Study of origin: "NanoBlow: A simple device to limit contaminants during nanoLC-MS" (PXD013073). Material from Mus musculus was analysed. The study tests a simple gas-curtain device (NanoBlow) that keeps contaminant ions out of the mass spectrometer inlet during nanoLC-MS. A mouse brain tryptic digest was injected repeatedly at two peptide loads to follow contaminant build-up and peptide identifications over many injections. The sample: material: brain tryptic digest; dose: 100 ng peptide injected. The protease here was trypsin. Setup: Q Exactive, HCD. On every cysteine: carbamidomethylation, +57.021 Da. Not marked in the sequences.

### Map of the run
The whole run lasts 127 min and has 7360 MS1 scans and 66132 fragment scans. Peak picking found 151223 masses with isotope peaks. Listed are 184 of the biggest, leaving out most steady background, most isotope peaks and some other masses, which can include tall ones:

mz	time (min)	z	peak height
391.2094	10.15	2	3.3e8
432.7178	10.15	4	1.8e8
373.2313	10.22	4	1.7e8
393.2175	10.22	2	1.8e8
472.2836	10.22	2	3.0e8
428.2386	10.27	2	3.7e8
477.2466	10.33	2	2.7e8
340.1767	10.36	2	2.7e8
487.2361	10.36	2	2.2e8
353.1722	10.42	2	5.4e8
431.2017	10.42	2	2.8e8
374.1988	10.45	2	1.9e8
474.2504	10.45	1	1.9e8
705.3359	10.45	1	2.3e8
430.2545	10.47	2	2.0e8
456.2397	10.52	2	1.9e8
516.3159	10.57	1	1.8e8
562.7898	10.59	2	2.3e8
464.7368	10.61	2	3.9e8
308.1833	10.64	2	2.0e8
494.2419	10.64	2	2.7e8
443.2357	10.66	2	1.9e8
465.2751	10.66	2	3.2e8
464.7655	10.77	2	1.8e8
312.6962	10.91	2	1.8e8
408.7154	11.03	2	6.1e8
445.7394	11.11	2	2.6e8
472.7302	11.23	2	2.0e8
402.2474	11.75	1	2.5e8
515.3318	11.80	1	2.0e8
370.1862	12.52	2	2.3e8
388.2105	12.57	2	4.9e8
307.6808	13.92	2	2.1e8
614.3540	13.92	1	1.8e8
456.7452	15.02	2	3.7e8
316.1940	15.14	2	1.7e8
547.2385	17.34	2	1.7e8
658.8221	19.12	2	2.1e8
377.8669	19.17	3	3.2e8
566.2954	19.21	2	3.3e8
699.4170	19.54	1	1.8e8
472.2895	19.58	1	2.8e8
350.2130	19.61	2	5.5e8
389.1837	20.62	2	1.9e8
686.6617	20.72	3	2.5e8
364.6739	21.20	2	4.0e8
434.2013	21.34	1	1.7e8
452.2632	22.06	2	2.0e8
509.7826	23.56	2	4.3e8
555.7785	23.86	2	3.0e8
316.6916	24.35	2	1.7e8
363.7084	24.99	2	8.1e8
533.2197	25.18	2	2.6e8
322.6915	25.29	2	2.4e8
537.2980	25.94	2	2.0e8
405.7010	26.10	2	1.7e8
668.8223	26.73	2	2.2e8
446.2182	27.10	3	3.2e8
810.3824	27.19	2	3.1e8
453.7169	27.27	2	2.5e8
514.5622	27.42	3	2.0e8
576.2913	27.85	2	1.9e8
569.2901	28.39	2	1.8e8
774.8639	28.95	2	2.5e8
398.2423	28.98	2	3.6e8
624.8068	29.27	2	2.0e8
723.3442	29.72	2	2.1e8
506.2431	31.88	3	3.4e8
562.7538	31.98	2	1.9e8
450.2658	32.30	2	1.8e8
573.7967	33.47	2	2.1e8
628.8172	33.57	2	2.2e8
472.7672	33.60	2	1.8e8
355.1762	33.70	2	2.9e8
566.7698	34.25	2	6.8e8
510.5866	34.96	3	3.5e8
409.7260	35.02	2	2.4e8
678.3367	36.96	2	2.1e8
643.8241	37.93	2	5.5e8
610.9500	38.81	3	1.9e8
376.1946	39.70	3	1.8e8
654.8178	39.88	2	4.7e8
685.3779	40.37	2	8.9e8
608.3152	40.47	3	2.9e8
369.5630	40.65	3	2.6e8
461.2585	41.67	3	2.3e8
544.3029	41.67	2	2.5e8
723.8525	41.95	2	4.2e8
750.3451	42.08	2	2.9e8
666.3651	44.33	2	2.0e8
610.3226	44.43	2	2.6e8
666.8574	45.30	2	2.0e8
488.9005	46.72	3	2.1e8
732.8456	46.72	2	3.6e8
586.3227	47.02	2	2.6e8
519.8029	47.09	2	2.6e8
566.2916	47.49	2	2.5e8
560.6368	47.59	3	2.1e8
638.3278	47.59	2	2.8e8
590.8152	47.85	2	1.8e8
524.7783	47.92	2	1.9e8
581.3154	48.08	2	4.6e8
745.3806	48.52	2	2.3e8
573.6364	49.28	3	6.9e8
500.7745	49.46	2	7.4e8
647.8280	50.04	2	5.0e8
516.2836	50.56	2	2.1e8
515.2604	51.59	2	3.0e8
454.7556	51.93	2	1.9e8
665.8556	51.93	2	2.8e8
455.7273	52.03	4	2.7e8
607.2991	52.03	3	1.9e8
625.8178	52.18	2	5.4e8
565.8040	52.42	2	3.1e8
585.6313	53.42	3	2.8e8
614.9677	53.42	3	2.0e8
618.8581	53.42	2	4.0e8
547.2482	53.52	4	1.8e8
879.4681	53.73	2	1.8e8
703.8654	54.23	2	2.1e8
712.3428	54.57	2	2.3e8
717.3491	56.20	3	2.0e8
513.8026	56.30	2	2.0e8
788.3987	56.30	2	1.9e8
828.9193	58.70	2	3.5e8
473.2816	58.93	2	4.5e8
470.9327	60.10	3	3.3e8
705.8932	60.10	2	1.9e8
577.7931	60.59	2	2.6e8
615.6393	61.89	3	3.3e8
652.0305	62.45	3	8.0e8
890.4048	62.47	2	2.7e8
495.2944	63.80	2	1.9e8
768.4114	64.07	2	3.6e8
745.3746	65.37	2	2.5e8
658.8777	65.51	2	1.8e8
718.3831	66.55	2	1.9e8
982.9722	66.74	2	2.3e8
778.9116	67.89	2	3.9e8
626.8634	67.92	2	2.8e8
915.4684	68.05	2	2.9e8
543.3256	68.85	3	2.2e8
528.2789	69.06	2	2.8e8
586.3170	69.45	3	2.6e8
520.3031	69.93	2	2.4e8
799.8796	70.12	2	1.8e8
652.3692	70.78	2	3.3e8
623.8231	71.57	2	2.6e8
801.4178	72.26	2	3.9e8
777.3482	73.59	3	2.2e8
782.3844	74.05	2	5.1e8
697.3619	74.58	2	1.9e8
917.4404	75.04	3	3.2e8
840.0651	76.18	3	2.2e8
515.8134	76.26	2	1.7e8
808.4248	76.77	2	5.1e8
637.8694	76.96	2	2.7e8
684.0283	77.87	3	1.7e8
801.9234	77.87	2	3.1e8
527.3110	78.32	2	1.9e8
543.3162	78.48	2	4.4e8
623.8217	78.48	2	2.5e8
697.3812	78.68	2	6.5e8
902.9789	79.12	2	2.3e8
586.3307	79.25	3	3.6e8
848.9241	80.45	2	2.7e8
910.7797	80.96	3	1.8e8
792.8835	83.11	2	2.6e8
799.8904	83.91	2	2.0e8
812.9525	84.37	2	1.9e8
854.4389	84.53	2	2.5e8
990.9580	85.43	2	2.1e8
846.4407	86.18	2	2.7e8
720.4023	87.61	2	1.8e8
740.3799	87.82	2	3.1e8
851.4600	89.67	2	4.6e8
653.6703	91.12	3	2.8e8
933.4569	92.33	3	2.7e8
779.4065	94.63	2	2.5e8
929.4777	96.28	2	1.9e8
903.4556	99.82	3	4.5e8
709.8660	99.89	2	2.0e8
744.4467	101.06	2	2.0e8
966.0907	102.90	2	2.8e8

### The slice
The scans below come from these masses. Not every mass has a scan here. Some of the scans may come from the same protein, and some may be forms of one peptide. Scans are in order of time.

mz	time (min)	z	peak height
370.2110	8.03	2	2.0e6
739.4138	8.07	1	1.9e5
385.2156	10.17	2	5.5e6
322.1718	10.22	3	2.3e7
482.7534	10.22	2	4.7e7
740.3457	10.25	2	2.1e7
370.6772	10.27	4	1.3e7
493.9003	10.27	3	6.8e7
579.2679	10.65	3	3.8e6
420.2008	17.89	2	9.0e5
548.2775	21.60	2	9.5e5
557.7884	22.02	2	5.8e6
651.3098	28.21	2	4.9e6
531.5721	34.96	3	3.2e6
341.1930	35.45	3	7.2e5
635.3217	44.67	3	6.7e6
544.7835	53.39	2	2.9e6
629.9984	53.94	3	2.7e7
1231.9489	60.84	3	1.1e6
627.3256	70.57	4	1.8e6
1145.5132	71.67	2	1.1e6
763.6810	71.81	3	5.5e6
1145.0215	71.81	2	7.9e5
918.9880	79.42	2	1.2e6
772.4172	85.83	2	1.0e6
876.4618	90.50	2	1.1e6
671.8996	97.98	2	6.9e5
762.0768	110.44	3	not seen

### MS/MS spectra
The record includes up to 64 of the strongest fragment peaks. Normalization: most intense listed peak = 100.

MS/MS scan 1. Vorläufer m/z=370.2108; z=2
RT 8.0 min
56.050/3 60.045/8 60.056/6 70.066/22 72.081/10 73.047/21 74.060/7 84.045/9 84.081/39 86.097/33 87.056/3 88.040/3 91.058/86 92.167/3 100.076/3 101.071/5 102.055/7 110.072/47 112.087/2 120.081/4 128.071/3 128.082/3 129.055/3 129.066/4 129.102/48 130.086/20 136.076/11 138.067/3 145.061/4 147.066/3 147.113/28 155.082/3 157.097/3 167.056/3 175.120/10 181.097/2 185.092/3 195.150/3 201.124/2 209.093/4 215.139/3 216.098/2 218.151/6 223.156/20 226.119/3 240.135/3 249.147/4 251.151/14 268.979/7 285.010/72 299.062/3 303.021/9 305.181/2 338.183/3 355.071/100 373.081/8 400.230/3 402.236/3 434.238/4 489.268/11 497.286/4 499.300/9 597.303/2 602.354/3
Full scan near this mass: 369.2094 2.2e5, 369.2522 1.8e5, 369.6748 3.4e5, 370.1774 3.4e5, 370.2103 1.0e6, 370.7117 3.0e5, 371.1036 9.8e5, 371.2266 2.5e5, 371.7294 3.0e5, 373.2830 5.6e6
Explained peaks:
ion	m/z
y1	147.113
y2	218.151
y3	305.181
y4	402.236
y5	489.268
y6	602.354
b2	251.151
b3	338.183
y1-H2O	129.102
y1-NH3	130.086
y2-NH3	201.124
a2	223.156
imm S	60.045
imm P	70.066
imm K-NH3	84.081
imm L/I	86.097
imm H	110.072
Likeliest peptide: HISPSAK 0.90
Protein: Neuronal growth regulator 1 (Negr1, Q80Z24)

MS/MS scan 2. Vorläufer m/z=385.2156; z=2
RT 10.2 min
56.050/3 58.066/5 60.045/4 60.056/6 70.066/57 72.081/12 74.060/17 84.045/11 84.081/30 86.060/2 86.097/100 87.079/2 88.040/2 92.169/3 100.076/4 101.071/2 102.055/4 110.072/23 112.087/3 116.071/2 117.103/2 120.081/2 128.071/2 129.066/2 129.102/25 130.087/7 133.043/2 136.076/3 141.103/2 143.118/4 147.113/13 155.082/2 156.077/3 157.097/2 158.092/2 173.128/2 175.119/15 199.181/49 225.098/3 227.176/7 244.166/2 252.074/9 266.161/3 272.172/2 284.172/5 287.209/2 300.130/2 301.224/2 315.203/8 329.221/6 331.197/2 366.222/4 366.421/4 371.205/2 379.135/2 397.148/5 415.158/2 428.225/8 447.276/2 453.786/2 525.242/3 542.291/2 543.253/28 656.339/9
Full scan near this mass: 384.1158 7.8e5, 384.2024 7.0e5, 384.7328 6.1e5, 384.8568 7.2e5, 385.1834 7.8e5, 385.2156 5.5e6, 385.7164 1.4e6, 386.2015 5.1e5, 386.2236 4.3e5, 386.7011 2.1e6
Explained peaks:
ion	m/z
y1	147.113
y2	284.172
y3	371.205
y4	428.225
y5	543.253
y6	656.339
b2	227.176
y1-H2O	129.102
y1-NH3	130.087
y2-H2O	266.161
y5-H2O	525.242
a2	199.181
int SH	225.098
int DGSH	397.148
imm S	60.045
imm K-NH3	84.081
imm L/I	86.097
imm D	88.040
imm H	110.072
Likeliest peptide: LIDGSHK 0.99
Protein: Glutathione S-transferase Mu 1 (Gstm1, P10649) (or a close relative)

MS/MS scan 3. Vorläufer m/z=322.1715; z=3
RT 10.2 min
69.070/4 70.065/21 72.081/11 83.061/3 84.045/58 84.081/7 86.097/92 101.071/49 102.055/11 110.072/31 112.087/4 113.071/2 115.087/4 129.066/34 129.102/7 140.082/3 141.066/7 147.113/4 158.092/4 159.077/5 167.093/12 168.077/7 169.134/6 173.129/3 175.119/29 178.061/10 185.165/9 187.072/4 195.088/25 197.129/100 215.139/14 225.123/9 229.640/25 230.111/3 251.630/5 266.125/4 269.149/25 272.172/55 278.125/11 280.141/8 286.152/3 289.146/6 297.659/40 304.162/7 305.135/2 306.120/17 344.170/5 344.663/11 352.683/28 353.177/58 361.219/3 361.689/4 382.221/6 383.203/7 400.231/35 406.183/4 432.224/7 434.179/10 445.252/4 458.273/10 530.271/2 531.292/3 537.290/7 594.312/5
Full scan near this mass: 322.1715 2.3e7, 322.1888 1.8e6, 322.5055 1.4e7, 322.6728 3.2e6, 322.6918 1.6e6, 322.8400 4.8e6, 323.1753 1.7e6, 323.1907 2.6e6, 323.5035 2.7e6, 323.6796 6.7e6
Explained peaks:
ion	m/z
y1	175.119
y2	272.172
y3	400.231
y4	537.290
y4^2+	269.149
y5	594.312
y5^2+	297.659
y6^2+	361.689
y1-NH3	158.092
y3-H2O	382.221
y3-NH3	383.203
y5-NH3^2+	289.146
b2-H2O	225.123
a1	102.055
a2	215.139
int GH-CO	167.093
int GH	195.088
int HQ	266.125
imm P	70.065
imm E-H2O	84.045
imm L/I	86.097
imm Q	101.071
imm H	110.072
imm R-NH3	112.087
Likeliest peptide: EIQGHQPR 0.99
Protein: Spectrin beta chain, non-erythrocytic 1 (Sptbn1, Q62261)

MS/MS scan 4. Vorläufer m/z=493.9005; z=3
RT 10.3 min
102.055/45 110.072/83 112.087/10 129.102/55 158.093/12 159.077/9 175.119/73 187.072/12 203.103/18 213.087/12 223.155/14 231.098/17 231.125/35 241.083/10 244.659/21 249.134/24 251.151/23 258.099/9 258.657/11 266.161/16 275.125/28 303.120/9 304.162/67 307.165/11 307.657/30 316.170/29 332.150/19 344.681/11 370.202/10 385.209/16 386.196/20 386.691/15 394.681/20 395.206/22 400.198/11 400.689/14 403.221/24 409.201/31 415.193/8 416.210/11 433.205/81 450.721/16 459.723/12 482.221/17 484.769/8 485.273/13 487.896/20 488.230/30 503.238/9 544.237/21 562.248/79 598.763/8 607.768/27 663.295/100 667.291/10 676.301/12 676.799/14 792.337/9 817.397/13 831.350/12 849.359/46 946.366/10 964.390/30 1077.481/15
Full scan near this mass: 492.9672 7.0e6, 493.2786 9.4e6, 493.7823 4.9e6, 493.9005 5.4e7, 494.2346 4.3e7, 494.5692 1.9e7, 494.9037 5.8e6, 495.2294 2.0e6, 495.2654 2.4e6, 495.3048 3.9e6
Explained peaks:
ion	m/z
y1	175.119
y2	304.162
y3	433.205
y4	562.248
y5	663.295
y5^2+	332.150
y6	792.337
y7	849.359
y8	964.390
y10^2+	607.768
y11^2+	676.301
b2	266.161
b3	403.221
b4^2+	258.657
b5^2+	316.170
b6^2+	344.681
b7	817.397
b7^2+	409.201
b8^2+	459.723
y1-NH3	158.093
y3-H2O	415.193
y4-H2O	544.237
y7-H2O	831.350
y10-H2O^2+	598.763
y11-H2O^2+	667.291
b2-NH3	249.134
b3-H2O	385.209
b3-NH3	386.196
b5-H2O^2+	307.165
b5-NH3^2+	307.657
b7-H2O^2+	400.198
b7-NH3^2+	400.689
b8-H2O^2+	450.721
p-H2O^3+	487.896
int GE-CO	159.077
int GE	187.072
int ET-CO	203.103
int ET-H2O	213.087
int HL-CO	223.155
int ET	231.098
int HL	251.151
int HH	275.125
int HHLD	503.238
imm E	102.055
imm H	110.072
imm R-NH3	112.087
p-H2O^3+ isotope	488.230
y11^2+ isotope	676.799
Likeliest peptide: KHHLDGETEEER 0.99
Protein: Glutathione S-transferase Mu 1 (Gstm1, P10649)

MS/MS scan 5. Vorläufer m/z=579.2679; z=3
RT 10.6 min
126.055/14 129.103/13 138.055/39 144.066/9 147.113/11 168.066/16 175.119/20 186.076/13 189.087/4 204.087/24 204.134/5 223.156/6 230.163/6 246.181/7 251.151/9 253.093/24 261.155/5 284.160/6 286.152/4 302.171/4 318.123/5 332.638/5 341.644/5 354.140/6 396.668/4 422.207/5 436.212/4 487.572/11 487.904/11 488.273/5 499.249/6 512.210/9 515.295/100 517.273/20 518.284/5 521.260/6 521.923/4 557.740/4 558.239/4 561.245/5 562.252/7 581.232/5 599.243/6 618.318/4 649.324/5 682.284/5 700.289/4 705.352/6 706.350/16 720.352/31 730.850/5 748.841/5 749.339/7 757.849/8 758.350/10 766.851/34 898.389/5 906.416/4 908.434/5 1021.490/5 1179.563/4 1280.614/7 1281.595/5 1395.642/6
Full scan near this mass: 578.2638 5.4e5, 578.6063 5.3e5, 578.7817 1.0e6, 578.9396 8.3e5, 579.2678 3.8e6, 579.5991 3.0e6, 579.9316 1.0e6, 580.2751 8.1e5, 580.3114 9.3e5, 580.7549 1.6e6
Explained peaks:
ion	m/z
y1	175.119
y5	517.273
y6	618.318
y7	908.434
b2	253.093
b3	354.140
b5	512.210
b6	599.243
b7	700.289
b6-H2O	581.232
b7-H2O	682.284
b7-H2O^2+	341.644
Likeliest peptide: HDTSASTQS(hexnac)TPASSR 0.80
Protein: Spectrin beta chain, non-erythrocytic 1 (Sptbn1, Q62261), if the peptide is right

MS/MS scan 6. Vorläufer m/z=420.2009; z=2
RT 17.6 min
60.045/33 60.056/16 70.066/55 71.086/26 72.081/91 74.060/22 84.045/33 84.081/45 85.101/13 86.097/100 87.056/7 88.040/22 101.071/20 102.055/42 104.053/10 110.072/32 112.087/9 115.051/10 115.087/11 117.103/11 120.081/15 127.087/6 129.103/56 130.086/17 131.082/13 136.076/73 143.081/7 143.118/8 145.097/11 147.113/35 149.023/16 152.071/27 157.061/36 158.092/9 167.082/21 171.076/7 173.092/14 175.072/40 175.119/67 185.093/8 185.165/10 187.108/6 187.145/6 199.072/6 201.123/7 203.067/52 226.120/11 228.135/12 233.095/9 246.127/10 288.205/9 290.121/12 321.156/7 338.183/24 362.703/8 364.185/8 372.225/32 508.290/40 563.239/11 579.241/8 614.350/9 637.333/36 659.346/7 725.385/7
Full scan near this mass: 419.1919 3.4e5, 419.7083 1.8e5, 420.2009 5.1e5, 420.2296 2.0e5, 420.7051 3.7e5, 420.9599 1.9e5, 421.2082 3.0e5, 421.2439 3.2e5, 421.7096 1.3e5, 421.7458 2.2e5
Explained peaks:
ion	m/z
y1	175.119
y2	338.183
y4	508.290
y5	637.333
b2	203.067
y1-NH3	158.092
y2-NH3	321.156
a1	60.045
a2	175.072
imm E-H2O	84.045
imm L/I	86.097
imm D	88.040
imm E	102.055
imm R-NH3	112.087
imm Y	136.076
Likeliest peptide: SDEGIYR 0.98
Protein: Neural cell adhesion molecule 2 (Ncam2, O35136)

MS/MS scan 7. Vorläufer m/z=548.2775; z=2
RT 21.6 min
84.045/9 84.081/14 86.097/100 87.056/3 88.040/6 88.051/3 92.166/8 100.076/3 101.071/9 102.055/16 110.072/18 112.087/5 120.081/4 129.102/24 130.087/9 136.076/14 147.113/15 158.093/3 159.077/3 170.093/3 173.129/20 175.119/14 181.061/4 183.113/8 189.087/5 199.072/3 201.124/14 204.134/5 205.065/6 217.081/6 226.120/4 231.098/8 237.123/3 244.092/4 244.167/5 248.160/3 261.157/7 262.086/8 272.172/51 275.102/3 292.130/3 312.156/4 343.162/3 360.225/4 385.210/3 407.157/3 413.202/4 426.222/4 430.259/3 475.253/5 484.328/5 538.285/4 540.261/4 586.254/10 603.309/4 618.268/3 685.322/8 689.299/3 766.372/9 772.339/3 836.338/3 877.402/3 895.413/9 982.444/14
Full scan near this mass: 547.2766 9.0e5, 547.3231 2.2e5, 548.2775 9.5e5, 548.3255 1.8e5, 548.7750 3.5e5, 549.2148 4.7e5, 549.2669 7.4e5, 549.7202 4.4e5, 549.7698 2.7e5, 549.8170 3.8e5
Explained peaks:
ion	m/z
y1	147.113
y2	261.157
y3	360.225
y4	475.253
y5	603.309
y6	766.372
y7	895.413
y8	982.444
b2	201.124
y1-H2O	129.102
y1-NH3	130.087
y7-H2O	877.402
b2-H2O	183.113
b3-H2O	312.156
a2	173.129
int SE-CO	189.087
int SE-H2O	199.072
int SE	217.081
int QD	244.092
int YQ	292.130
int QDV	343.162
int YQD	407.157
imm E-H2O	84.045
imm K-NH3	84.081
imm L/I	86.097
imm N	87.056
imm D	88.040
imm Q	101.071
imm E	102.055
imm Y	136.076
Likeliest peptide: LSEYQDVNK 0.90
Protein: Rho GTPase-activating protein 44 (Arhgap44, Q5SSM3)

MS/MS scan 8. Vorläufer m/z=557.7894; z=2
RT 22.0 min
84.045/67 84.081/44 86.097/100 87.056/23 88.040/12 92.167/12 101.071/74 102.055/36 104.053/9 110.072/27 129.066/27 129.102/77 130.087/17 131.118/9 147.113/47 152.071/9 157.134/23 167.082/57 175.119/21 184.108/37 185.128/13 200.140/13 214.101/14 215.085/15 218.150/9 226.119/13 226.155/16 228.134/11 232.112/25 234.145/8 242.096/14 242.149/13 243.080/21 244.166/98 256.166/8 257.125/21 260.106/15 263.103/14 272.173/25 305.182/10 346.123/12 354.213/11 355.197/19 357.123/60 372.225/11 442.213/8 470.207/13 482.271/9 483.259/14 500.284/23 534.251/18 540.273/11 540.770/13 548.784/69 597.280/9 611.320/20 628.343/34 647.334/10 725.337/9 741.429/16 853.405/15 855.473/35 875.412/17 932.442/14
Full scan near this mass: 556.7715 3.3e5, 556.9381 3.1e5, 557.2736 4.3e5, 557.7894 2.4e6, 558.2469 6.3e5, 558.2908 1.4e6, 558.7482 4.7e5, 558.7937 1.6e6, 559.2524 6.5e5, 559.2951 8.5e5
Explained peaks:
ion	m/z
y1	147.113
y2	244.166
y3	372.225
y4	500.284
y5	628.343
y6	741.429
y7	855.473
b2	260.106
y1-H2O	129.102
y1-NH3	130.087
y2-H2O	226.155
y3-H2O	354.213
y3-NH3	355.197
y4-H2O	482.271
y4-NH3	483.259
y5-NH3	611.320
b2-H2O	242.096
b2-NH3	243.080
b3-NH3	357.123
b4-NH3	470.207
b5-H2O	597.280
b6-H2O	725.337
b7-H2O	853.405
a1	101.071
a2	232.112
p-H2O^2+	548.784
int NL-CO	200.140
int QP	226.119
int NL	228.134
int LQ	242.149
int QQ	257.125
imm Q-NH3	84.045
imm K-NH3	84.081
imm L/I	86.097
imm N	87.056
imm M	104.053
Likeliest peptide: QMNLQQQPK 0.99
Protein: Serine/threonine-protein kinase PAK 1 (Pak1, O88643) (or a close relative)

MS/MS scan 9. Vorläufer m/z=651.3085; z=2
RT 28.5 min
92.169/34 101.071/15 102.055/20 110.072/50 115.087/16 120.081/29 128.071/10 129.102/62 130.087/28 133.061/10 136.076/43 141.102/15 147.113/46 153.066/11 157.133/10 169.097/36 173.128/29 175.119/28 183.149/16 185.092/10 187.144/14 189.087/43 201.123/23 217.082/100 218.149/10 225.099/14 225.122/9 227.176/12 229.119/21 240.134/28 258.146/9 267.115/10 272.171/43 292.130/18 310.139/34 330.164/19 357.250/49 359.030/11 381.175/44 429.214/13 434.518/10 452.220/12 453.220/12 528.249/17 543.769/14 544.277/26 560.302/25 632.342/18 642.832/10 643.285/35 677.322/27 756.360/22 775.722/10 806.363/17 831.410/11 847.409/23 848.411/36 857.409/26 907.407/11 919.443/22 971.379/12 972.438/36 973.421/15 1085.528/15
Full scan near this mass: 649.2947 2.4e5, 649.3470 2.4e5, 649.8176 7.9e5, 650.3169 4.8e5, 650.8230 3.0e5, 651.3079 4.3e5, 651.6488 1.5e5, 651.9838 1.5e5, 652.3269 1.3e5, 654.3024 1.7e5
Explained peaks:
ion	m/z
y1	175.119
y4	528.249
y5	643.285
y6	756.360
y7	857.409
y7^2+	429.214
y8	972.438
y9	1085.528
b2	217.082
b3	330.164
a2	189.087
imm E	102.055
imm H	110.072
Likeliest peptide: SELDTIDSQ(deam)HR 0.95
Protein: Excitatory amino acid transporter 2 (Slc1a2, P43006)

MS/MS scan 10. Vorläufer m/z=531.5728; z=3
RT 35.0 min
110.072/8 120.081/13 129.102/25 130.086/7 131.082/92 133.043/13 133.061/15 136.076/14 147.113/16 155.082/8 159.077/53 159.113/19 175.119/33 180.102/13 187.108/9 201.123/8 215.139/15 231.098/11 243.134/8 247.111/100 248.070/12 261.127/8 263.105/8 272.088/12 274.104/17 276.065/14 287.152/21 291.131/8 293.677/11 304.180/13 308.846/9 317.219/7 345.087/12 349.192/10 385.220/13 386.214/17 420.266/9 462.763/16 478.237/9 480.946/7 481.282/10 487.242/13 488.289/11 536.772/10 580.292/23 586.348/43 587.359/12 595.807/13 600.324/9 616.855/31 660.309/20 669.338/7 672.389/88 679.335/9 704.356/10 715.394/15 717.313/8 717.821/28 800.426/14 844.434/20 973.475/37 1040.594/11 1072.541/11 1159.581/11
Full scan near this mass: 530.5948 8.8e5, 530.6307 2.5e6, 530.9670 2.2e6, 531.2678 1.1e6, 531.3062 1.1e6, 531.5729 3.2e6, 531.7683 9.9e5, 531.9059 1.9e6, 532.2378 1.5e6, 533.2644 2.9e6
Explained peaks:
ion	m/z
y1	175.119
y4	586.348
y4^2+	293.677
y5	715.394
y6	844.434
y7	973.475
y7^2+	487.242
y8	1072.541
y8^2+	536.772
y9	1159.581
y9^2+	580.292
y10^2+	660.309
y11^2+	717.821
b2	159.077
b3	274.104
y5-H2O^2+	349.192
y7-H2O^2+	478.237
a2	131.082
imm C(cam)	133.043
Likeliest peptide: SADCSVEEEPWKR 0.99
Protein: Excitatory amino acid transporter 2 (Slc1a2, P43006)

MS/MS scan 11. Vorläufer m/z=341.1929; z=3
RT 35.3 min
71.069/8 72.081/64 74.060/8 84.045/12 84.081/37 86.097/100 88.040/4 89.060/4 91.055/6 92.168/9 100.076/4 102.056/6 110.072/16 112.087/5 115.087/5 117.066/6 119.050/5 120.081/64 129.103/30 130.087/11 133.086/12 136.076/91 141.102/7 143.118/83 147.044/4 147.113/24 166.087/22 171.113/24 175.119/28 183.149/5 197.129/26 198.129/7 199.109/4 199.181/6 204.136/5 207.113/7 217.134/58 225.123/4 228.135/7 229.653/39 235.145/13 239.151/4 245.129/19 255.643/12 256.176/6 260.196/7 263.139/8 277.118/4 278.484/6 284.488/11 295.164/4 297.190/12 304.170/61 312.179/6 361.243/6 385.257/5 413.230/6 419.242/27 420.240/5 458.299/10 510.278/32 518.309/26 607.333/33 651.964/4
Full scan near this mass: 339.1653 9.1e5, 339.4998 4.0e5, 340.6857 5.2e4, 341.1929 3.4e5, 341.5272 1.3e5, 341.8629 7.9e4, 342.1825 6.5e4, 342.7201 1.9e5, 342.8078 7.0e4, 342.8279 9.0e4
Explained peaks:
ion	m/z
y1	175.119
y2	312.179
y3	413.230
y4	510.278
y4^2+	255.643
y5	607.333
y5^2+	304.170
y7^3+	284.488
b2	171.113
y5-H2O^2+	295.164
a2	143.118
imm V	72.081
imm T	74.060
imm H	110.072
imm R-NH3	112.087
imm F	120.081
Likeliest peptide: AVPFPPTHR 0.99
Protein: Serine/threonine-protein phosphatase 2B catalytic subunit beta isoform (Ppp3cb, P48453)

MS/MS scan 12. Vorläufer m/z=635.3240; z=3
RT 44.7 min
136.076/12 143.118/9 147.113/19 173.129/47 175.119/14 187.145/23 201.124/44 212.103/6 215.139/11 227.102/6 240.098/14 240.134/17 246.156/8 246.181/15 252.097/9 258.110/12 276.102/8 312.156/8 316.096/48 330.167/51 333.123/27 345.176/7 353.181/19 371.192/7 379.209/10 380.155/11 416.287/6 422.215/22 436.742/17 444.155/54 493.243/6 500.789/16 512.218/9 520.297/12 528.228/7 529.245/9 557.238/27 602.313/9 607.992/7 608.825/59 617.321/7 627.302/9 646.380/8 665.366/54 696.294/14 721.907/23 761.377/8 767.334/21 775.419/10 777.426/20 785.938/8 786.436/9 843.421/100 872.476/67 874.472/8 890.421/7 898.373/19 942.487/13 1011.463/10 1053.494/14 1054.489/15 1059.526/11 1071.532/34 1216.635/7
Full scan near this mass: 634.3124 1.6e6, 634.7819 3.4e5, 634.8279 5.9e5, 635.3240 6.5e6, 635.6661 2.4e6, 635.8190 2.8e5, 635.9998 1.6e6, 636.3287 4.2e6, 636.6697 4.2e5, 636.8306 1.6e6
Explained peaks:
ion	m/z
y1	147.113
y2	246.181
y3^2+	173.129
y4	416.287
y6	646.380
y7	775.419
y8	872.476
y8^2+	436.742
y9^2+	500.789
y11	1216.635
y11^2+	608.825
y12^2+	665.366
y13^2+	721.907
y14^2+	785.938
y7-H2O^2+	379.209
y14-NH3^2+	777.426
b3-H2O	316.096
b4-H2O	444.155
b5-H2O	557.238
int IS	201.124
int PE	227.102
int M(ox)Q	276.102
int ISE-H2O	312.156
int ISE	330.167
int GM(ox)Q	333.123
int SEK	345.176
int PETEA	528.228
int PETEAV	627.302
y14^2+ isotope	786.436
Likeliest peptide: EGM(ox)QLISEKPETEAVVK 0.90
Protein: Spectrin beta chain, non-erythrocytic 1 (Sptbn1, Q62261)

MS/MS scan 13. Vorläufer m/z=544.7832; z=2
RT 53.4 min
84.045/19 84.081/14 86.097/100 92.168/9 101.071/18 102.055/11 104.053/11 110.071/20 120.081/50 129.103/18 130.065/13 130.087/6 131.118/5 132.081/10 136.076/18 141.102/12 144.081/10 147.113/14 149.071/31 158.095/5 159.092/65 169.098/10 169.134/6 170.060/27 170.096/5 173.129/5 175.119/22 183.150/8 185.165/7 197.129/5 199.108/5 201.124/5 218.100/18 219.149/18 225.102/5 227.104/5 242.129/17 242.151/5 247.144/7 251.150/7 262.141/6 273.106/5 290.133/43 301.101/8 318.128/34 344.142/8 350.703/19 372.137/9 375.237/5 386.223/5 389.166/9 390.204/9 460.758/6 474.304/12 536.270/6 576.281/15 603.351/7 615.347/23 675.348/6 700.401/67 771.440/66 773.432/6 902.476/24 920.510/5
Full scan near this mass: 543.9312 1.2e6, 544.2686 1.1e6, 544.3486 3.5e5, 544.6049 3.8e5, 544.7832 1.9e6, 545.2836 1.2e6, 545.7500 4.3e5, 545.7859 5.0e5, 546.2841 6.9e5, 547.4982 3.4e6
Explained peaks:
ion	m/z
y1	175.119
y3	375.237
y4	474.304
y5	603.351
y6	700.401
y6^2+	350.703
y7	771.440
y7^2+	386.223
y8	902.476
b2	318.128
b3	389.166
y1-NH3	158.095
a2	290.133
p-NH3^2+	536.270
imm E-H2O	84.045
imm E	102.055
imm M	104.053
imm W	159.092
Likeliest peptide: WMAPEVVTR 0.99
Protein: Serine/threonine-protein kinase PAK 1 (Pak1, O88643) (or a close relative)

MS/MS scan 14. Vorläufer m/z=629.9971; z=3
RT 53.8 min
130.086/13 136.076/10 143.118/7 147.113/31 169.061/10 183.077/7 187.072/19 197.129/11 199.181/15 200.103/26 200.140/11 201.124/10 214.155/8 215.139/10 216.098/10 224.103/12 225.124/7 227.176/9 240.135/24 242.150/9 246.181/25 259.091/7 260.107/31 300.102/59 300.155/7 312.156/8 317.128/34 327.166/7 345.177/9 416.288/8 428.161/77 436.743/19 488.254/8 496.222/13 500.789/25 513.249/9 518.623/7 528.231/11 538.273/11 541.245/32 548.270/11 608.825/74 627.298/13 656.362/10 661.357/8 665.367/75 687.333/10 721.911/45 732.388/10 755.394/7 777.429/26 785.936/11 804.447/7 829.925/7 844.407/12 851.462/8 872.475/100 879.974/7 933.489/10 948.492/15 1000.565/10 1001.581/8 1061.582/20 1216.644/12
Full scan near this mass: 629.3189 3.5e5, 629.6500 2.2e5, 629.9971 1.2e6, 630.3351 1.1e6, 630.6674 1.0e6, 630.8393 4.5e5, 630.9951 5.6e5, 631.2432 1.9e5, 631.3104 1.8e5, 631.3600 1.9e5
Compared with scan 12, the neutral mass is about 15.98 Da lighter. The peaks in common include that scan's y8, y8^2+, y9^2+, y11, y11^2+, y12^2+, y13^2+ and y14^2+.
Explained peaks:
ion	m/z
y1	147.113
y2	246.181
y4	416.288
y8	872.475
y8^2+	436.743
y9	1000.565
y9^2+	500.789
y11	1216.644
y11^2+	608.825
y12^2+	665.367
y13^2+	721.911
y14^2+	785.936
y15^2+	851.462
y16^2+	879.974
b2	187.072
y1-NH3	130.086
y12-H2O^2+	656.362
y14-NH3^2+	777.429
b2-H2O	169.061
b3-H2O	300.102
b4-H2O	428.161
b5-H2O	541.245
int LI-CO	199.181
int IS	201.124
int QL-CO	214.155
int LI	227.176
int QL	242.150
int MQ	260.107
int EAV	300.155
int GMQ	317.128
int SEK-H2O	327.166
int SEK	345.177
int PETEA	528.231
int PETEAV	627.298
Likeliest peptide: EGMQLISEKPETEAVVK 0.99
Protein: Spectrin beta chain, non-erythrocytic 1 (Sptbn1, Q62261)

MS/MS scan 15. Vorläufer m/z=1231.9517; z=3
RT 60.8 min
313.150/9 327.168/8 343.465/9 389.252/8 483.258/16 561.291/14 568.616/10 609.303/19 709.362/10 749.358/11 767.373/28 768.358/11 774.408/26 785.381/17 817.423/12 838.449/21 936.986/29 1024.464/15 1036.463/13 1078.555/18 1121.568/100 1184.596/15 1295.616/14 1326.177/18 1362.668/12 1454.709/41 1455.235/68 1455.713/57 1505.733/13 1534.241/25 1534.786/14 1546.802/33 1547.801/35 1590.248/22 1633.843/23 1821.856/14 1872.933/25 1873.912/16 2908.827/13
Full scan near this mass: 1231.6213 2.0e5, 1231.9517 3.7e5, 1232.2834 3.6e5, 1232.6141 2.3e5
Explained peaks:
ion	m/z
y3	389.252
y7	838.449
y10	1121.568
y10^2+	561.291
y14	1546.802
y15	1633.843
y15^2+	817.423
y18	1872.933
y18^2+	936.986
y26^2+	1326.177
y28^2+	1454.709
b9	785.381
b7-H2O	609.303
b9-H2O	767.373
b9-NH3	768.358
b11-H2O	1024.464
int PSQ	313.150
int PAAS	327.168
int PGSIQ	483.258
y14 isotope	1547.801
Likeliest peptide: GSPGSIQGTPCPGTQLGPQPAASPSQLPADQSPHTLR selected as M+1 0.35; alternatively GSPGSIQGTPCPGTQLGPQ(deam)PAASPSQLPADQSPHTLR 0.20
Deamidation and a 13C precursor both add about 1 Da.
Protein: Rho GTPase-activating protein 44 (Arhgap44, Q5SSM3), if the peptide is right

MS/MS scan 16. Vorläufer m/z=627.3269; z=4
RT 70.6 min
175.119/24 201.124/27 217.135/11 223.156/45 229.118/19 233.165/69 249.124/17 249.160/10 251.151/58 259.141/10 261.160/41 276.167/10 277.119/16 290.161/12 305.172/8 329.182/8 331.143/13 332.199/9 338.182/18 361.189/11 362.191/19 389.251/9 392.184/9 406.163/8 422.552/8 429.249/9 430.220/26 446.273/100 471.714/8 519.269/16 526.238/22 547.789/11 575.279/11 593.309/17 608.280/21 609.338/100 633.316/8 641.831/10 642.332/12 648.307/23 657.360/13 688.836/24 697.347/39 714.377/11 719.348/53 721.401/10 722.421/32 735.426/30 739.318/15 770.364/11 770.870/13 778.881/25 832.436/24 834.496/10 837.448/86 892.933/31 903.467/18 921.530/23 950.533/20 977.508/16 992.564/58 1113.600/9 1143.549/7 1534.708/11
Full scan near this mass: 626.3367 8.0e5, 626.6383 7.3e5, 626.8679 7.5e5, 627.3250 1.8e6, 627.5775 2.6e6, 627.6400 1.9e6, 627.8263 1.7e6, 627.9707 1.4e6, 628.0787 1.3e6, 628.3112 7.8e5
Explained peaks:
ion	m/z
y1	175.119
y2	276.167
y3	389.251
y4	446.273
y5	609.338
y5^2+	305.172
y6	722.421
y7	837.448
y8	950.533
y9	1113.600
b2	251.151
b3	338.182
b6	593.309
b7	721.401
b10^2+	547.789
b12^2+	633.316
b12^3+	422.552
b13^2+	697.347
b14^2+	778.881
b16^2+	892.933
y2-NH3	259.141
y4-NH3	429.249
b13-NH3^2+	688.836
b14-NH3^2+	770.364
a2	223.156
int IS	201.124
int LD	229.118
int FE-CO	249.124
int FE	277.119
int YLD	392.184
b14-NH3^2+ isotope	770.870
Likeliest peptide: HISPSAKPFENGQYLDIYGITR 0.99
Protein: Neuronal growth regulator 1 (Negr1, Q80Z24)

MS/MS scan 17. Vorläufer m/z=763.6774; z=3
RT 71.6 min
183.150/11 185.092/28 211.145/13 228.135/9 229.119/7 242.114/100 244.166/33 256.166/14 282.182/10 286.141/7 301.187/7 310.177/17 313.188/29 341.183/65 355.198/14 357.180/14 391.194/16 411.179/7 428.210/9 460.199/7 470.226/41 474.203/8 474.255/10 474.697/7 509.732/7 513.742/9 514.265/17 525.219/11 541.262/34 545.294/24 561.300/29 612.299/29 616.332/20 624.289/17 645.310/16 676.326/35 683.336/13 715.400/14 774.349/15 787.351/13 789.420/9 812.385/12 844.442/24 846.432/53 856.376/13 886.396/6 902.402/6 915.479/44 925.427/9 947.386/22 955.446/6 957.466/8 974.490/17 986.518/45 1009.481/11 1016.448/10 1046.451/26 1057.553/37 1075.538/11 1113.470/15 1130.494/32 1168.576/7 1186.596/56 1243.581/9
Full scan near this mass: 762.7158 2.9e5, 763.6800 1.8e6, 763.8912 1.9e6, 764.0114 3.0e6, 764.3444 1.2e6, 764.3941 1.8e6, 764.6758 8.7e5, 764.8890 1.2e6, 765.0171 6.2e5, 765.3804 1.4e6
Explained peaks:
ion	m/z
y2	310.177
y4	514.265
y5	645.310
y6	774.349
y7	902.402
y8	1016.448
y9	1130.494
y10	1243.581
b3	411.179
b4	525.219
b5	624.289
b6	787.351
b7	947.386
b7^2+	474.203
b8	1046.451
y9-NH3	1113.470
Likeliest peptide: SWHNVYCVINNQEMGFYK 0.99
Protein: Spectrin beta chain, non-erythrocytic 1 (Sptbn1, Q62261)

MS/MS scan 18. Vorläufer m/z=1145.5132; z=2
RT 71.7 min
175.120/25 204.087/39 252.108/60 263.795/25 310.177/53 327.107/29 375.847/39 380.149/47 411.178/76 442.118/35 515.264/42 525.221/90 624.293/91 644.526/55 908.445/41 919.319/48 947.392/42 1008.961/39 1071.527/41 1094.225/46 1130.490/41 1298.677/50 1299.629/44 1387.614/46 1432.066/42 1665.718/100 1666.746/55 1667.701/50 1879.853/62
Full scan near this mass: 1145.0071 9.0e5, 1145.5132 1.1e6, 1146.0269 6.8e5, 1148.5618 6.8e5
Explained peaks:
ion	m/z
y2	310.177
y13	1666.746
y15	1879.853
y16^2+	1008.961
b3	411.178
b4	525.221
b5	624.293
b7	947.392
Likeliest peptide: SWHNVYCVINN(deam)QEMGFYK 0.30; alternatively SWHNVYCVIN(deam)NQEMGFYK 0.25; alternatively SWHNVYCVINNQ(deam)EMGFYK 0.20
The site of the modification is ambiguous.
Protein: Spectrin beta chain, non-erythrocytic 1 (Sptbn1, Q62261), if the peptide is right

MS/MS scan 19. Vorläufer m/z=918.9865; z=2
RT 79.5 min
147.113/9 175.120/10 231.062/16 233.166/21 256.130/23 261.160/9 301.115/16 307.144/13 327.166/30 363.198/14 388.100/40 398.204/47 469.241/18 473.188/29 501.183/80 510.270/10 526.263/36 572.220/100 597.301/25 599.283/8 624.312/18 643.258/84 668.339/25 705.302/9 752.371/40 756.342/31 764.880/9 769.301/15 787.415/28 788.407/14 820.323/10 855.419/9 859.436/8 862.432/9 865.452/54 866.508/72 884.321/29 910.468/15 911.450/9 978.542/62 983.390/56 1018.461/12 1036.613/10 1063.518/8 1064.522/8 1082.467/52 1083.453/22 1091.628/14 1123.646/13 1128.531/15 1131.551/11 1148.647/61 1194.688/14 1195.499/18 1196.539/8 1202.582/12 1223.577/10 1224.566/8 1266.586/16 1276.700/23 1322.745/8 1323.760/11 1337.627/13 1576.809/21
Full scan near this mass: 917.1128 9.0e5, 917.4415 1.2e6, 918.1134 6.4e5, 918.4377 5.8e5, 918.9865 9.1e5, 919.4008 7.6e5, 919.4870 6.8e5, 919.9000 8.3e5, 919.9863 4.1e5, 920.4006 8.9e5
Explained peaks:
ion	m/z
y1	175.120
y3	363.198
y4	510.270
y5	624.312
y6	752.371
y7	865.452
y8	978.542
y9	1091.628
y10	1148.647
y11	1276.700
y14	1576.809
y15^2+	862.432
b2	261.160
b8	859.436
a2	233.166
p-NH3^2+	910.468
int N(deam)GQ	301.115
Likeliest peptide: LFN(deam)GQQGIIIQNFSTR 0.95
Protein: Neuronal growth regulator 1 (Negr1, Q80Z24)

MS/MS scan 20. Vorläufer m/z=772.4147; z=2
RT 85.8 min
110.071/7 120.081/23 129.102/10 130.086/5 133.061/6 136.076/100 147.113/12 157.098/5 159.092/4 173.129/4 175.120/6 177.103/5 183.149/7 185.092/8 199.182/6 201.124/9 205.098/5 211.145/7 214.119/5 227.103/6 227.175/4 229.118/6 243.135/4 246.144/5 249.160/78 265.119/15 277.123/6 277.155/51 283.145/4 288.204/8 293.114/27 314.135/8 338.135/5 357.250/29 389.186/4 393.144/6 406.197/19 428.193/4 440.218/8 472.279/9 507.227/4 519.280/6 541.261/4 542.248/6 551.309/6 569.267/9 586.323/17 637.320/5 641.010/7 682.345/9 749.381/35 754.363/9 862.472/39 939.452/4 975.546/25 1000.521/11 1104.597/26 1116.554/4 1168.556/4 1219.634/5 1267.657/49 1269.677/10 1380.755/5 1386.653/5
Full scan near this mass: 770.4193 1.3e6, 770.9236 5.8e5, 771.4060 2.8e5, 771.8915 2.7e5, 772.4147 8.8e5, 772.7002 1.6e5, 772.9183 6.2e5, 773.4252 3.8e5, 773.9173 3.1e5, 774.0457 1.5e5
Explained peaks:
ion	m/z
y1	147.113
y3	357.250
y4	472.279
y5	586.323
y6	749.381
y7	862.472
y8	975.546
y9	1104.597
y10	1267.657
y11	1380.755
b2	277.155
b3	440.218
b4	569.267
b5	682.345
y1-H2O	129.102
y1-NH3	130.086
a2	249.160
int PI-CO	183.149
int LL-CO	199.182
int PI	211.145
int LL	227.175
int EL	243.135
int YE-CO	265.119
int YE	293.114
int YND	393.144
int LYE	406.197
int LYEL	519.280
imm Y	136.076
Likeliest peptide: YLYELLYNDPIK 0.99
Protein: Gamma-aminobutyric acid type B receptor subunit 1 (Gabbr1, Q9WV18)

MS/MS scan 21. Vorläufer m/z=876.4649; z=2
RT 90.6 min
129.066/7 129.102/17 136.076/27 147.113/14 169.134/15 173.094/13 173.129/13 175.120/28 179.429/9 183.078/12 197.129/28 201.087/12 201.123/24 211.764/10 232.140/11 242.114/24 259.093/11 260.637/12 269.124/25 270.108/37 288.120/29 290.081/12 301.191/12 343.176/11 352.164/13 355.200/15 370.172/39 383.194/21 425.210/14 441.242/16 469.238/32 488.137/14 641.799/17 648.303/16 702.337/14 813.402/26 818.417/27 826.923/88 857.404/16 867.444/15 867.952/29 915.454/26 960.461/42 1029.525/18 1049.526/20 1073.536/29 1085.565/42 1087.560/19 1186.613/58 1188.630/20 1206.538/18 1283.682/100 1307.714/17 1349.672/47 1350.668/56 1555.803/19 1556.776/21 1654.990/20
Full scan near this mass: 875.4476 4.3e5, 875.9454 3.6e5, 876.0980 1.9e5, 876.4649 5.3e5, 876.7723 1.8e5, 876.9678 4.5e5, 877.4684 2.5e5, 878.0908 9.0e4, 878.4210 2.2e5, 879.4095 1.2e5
Explained peaks:
ion	m/z
y1	175.120
y2	232.140
y7	813.402
y8	960.461
y9	1073.536
y10	1186.613
y11	1283.682
y14	1555.803
y15^2+	826.923
b2	197.129
b5	469.238
y15-NH3^2+	818.417
a2	169.134
a5	441.242
p-H2O^2+	867.444
p-NH3^2+	867.952
int PGN	269.124
int PGNT	370.172
imm Y	136.076
Likeliest peptide: VPGNTPLLFSTYVMGR 0.99
Protein: Cholesterol 24-hydroxylase (Cyp46a1, Q9WVK8)
Probably mixed in: EASIYTGITLSEYFR (2+, m/z 875.44): b2 201.087, b3 288.120, y7 915.454, y9 1085.565, y11 1349.672

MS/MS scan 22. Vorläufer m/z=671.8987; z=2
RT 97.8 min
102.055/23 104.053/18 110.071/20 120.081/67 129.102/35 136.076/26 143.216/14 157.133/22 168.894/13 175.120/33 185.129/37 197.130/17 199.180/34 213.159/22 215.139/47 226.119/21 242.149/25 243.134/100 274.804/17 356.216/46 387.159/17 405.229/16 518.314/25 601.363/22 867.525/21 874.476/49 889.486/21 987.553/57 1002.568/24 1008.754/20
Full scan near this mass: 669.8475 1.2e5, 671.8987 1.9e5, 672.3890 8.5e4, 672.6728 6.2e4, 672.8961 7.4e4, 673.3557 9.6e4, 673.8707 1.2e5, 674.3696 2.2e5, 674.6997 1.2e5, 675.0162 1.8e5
Explained peaks:
ion	m/z
y1	175.120
y3	405.229
y4	518.314
y7	874.476
y8	987.553
b2	243.134
b3	356.216
a1	102.055
a2	215.139
int LV	213.159
imm M	104.053
Likeliest peptide: ELIINEILVMR 0.99
Protein: Serine/threonine-protein kinase PAK 1 (Pak1, O88643) (or a close relative)

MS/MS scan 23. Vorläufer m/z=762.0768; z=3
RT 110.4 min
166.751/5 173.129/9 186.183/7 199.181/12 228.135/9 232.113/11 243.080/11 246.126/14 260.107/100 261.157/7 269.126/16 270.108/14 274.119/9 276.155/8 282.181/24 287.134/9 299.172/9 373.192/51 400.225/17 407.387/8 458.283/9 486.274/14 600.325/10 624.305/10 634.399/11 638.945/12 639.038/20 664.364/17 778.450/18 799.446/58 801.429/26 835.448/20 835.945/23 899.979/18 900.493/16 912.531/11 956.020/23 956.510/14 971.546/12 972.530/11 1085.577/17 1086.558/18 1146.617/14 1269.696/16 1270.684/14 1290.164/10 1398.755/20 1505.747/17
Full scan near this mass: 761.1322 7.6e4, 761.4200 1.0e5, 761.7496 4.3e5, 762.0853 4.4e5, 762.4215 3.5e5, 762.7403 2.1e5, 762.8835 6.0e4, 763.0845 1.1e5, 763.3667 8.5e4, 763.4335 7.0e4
Explained peaks:
ion	m/z
y2	276.155
y6	664.364
y7	801.429
y8	900.493
y9	971.546
y10	1086.558
y11^2+	600.325
y12	1270.684
y16^2+	835.945
y17^2+	899.979
y18^2+	956.510
b2	260.107
b3	373.192
b4	486.274
b10	1085.577
a2	232.113
a4	458.283
int QGT-H2O	269.126
int QGT	287.134
int IQG	299.172
Likeliest peptide: VCLIQGTIEALN(deam)AVHGFIAEK 0.55; alternatively VCLIQ(deam)GTIEALNAVHGFIAEK 0.30; alternatively VCLIQGTIEALNAVHGFIAEK selected as M+1 0.10
Protein: RNA-binding protein Nova-1 (Nova1, Q9JKN6)

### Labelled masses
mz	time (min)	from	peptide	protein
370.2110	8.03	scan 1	HISPSAK	Negr1
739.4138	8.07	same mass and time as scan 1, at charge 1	HISPSAK	Negr1
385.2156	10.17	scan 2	LIDGSHK	Gstm1 (or a close relative)
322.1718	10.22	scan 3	EIQGHQPR	Sptbn1
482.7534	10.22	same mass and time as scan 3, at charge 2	EIQGHQPR	Sptbn1
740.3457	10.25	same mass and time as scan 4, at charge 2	KHHLDGETEEER	Gstm1
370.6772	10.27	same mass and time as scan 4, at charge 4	KHHLDGETEEER	Gstm1
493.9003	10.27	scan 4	KHHLDGETEEER	Gstm1
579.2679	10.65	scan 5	HDTSASTQS(hexnac)TPASSR (uncertain)	Sptbn1, if the peptide is right
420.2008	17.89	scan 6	SDEGIYR	Ncam2
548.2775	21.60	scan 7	LSEYQDVNK	Arhgap44
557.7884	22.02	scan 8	QMNLQQQPK	Pak1 (or a close relative)
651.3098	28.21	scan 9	SELDTIDSQ(deam)HR	Slc1a2
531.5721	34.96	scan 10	SADCSVEEEPWKR	Slc1a2
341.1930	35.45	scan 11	AVPFPPTHR	Ppp3cb
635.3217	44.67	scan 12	EGM(ox)QLISEKPETEAVVK	Sptbn1
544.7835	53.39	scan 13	WMAPEVVTR	Pak1 (or a close relative)
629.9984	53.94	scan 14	EGMQLISEKPETEAVVK	Sptbn1
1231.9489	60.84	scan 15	GSPGSIQGTPCPGTQLGPQPAASPSQLPADQSPHTLR selected as M+1 (only a guess)	Arhgap44, if the peptide is right
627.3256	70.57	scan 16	HISPSAKPFENGQYLDIYGITR	Negr1
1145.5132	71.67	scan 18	SWHNVYCVINN(deam)QEMGFYK (only a guess)	Sptbn1, if the peptide is right
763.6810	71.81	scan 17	SWHNVYCVINNQEMGFYK	Sptbn1
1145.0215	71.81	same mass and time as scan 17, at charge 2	SWHNVYCVINNQEMGFYK	Sptbn1
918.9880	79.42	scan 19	LFN(deam)GQQGIIIQNFSTR	Negr1
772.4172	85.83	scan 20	YLYELLYNDPIK	Gabbr1
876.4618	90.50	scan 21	VPGNTPLLFSTYVMGR	Cyp46a1
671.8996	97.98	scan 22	ELIINEILVMR	Pak1 (or a close relative)
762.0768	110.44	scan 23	VCLIQGTIEALN(deam)AVHGFIAEK (modification uncertain)	Nova1

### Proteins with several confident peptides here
- Scans 1, 16 and 19: 3 peptides of Neuronal growth regulator 1 (Negr1, Q80Z24). These scans cover residues 168-189 and 258-273 of its 348 residues.
- Scans 2 and 4: 2 peptides of Glutathione S-transferase Mu 1 (Gstm1, P10649). These scans cover residues 63-69 and 83-94 of its 218 residues. 1 of the peptides could also come from a close relative.
- Scans 3, 12, 14 and 17: 3 peptides of Spectrin beta chain, non-erythrocytic 1 (Sptbn1, Q62261). These scans cover residues 1336-1352, 1533-1540 and 2220-2237 of its 2363 residues. Scans 5 and 18 may belong here too.
- Scans 8, 13 and 22: 3 peptides of Serine/threonine-protein kinase PAK 1 (Pak1, O88643). These scans cover residues 300-308, 310-320 and 430-438 of its 545 residues. Each could also come from a close relative.
- Scans 9 and 10: 2 peptides of Excitatory amino acid transporter 2 (Slc1a2, P43006). These scans cover residues 498-508 and 558-570 of its 572 residues.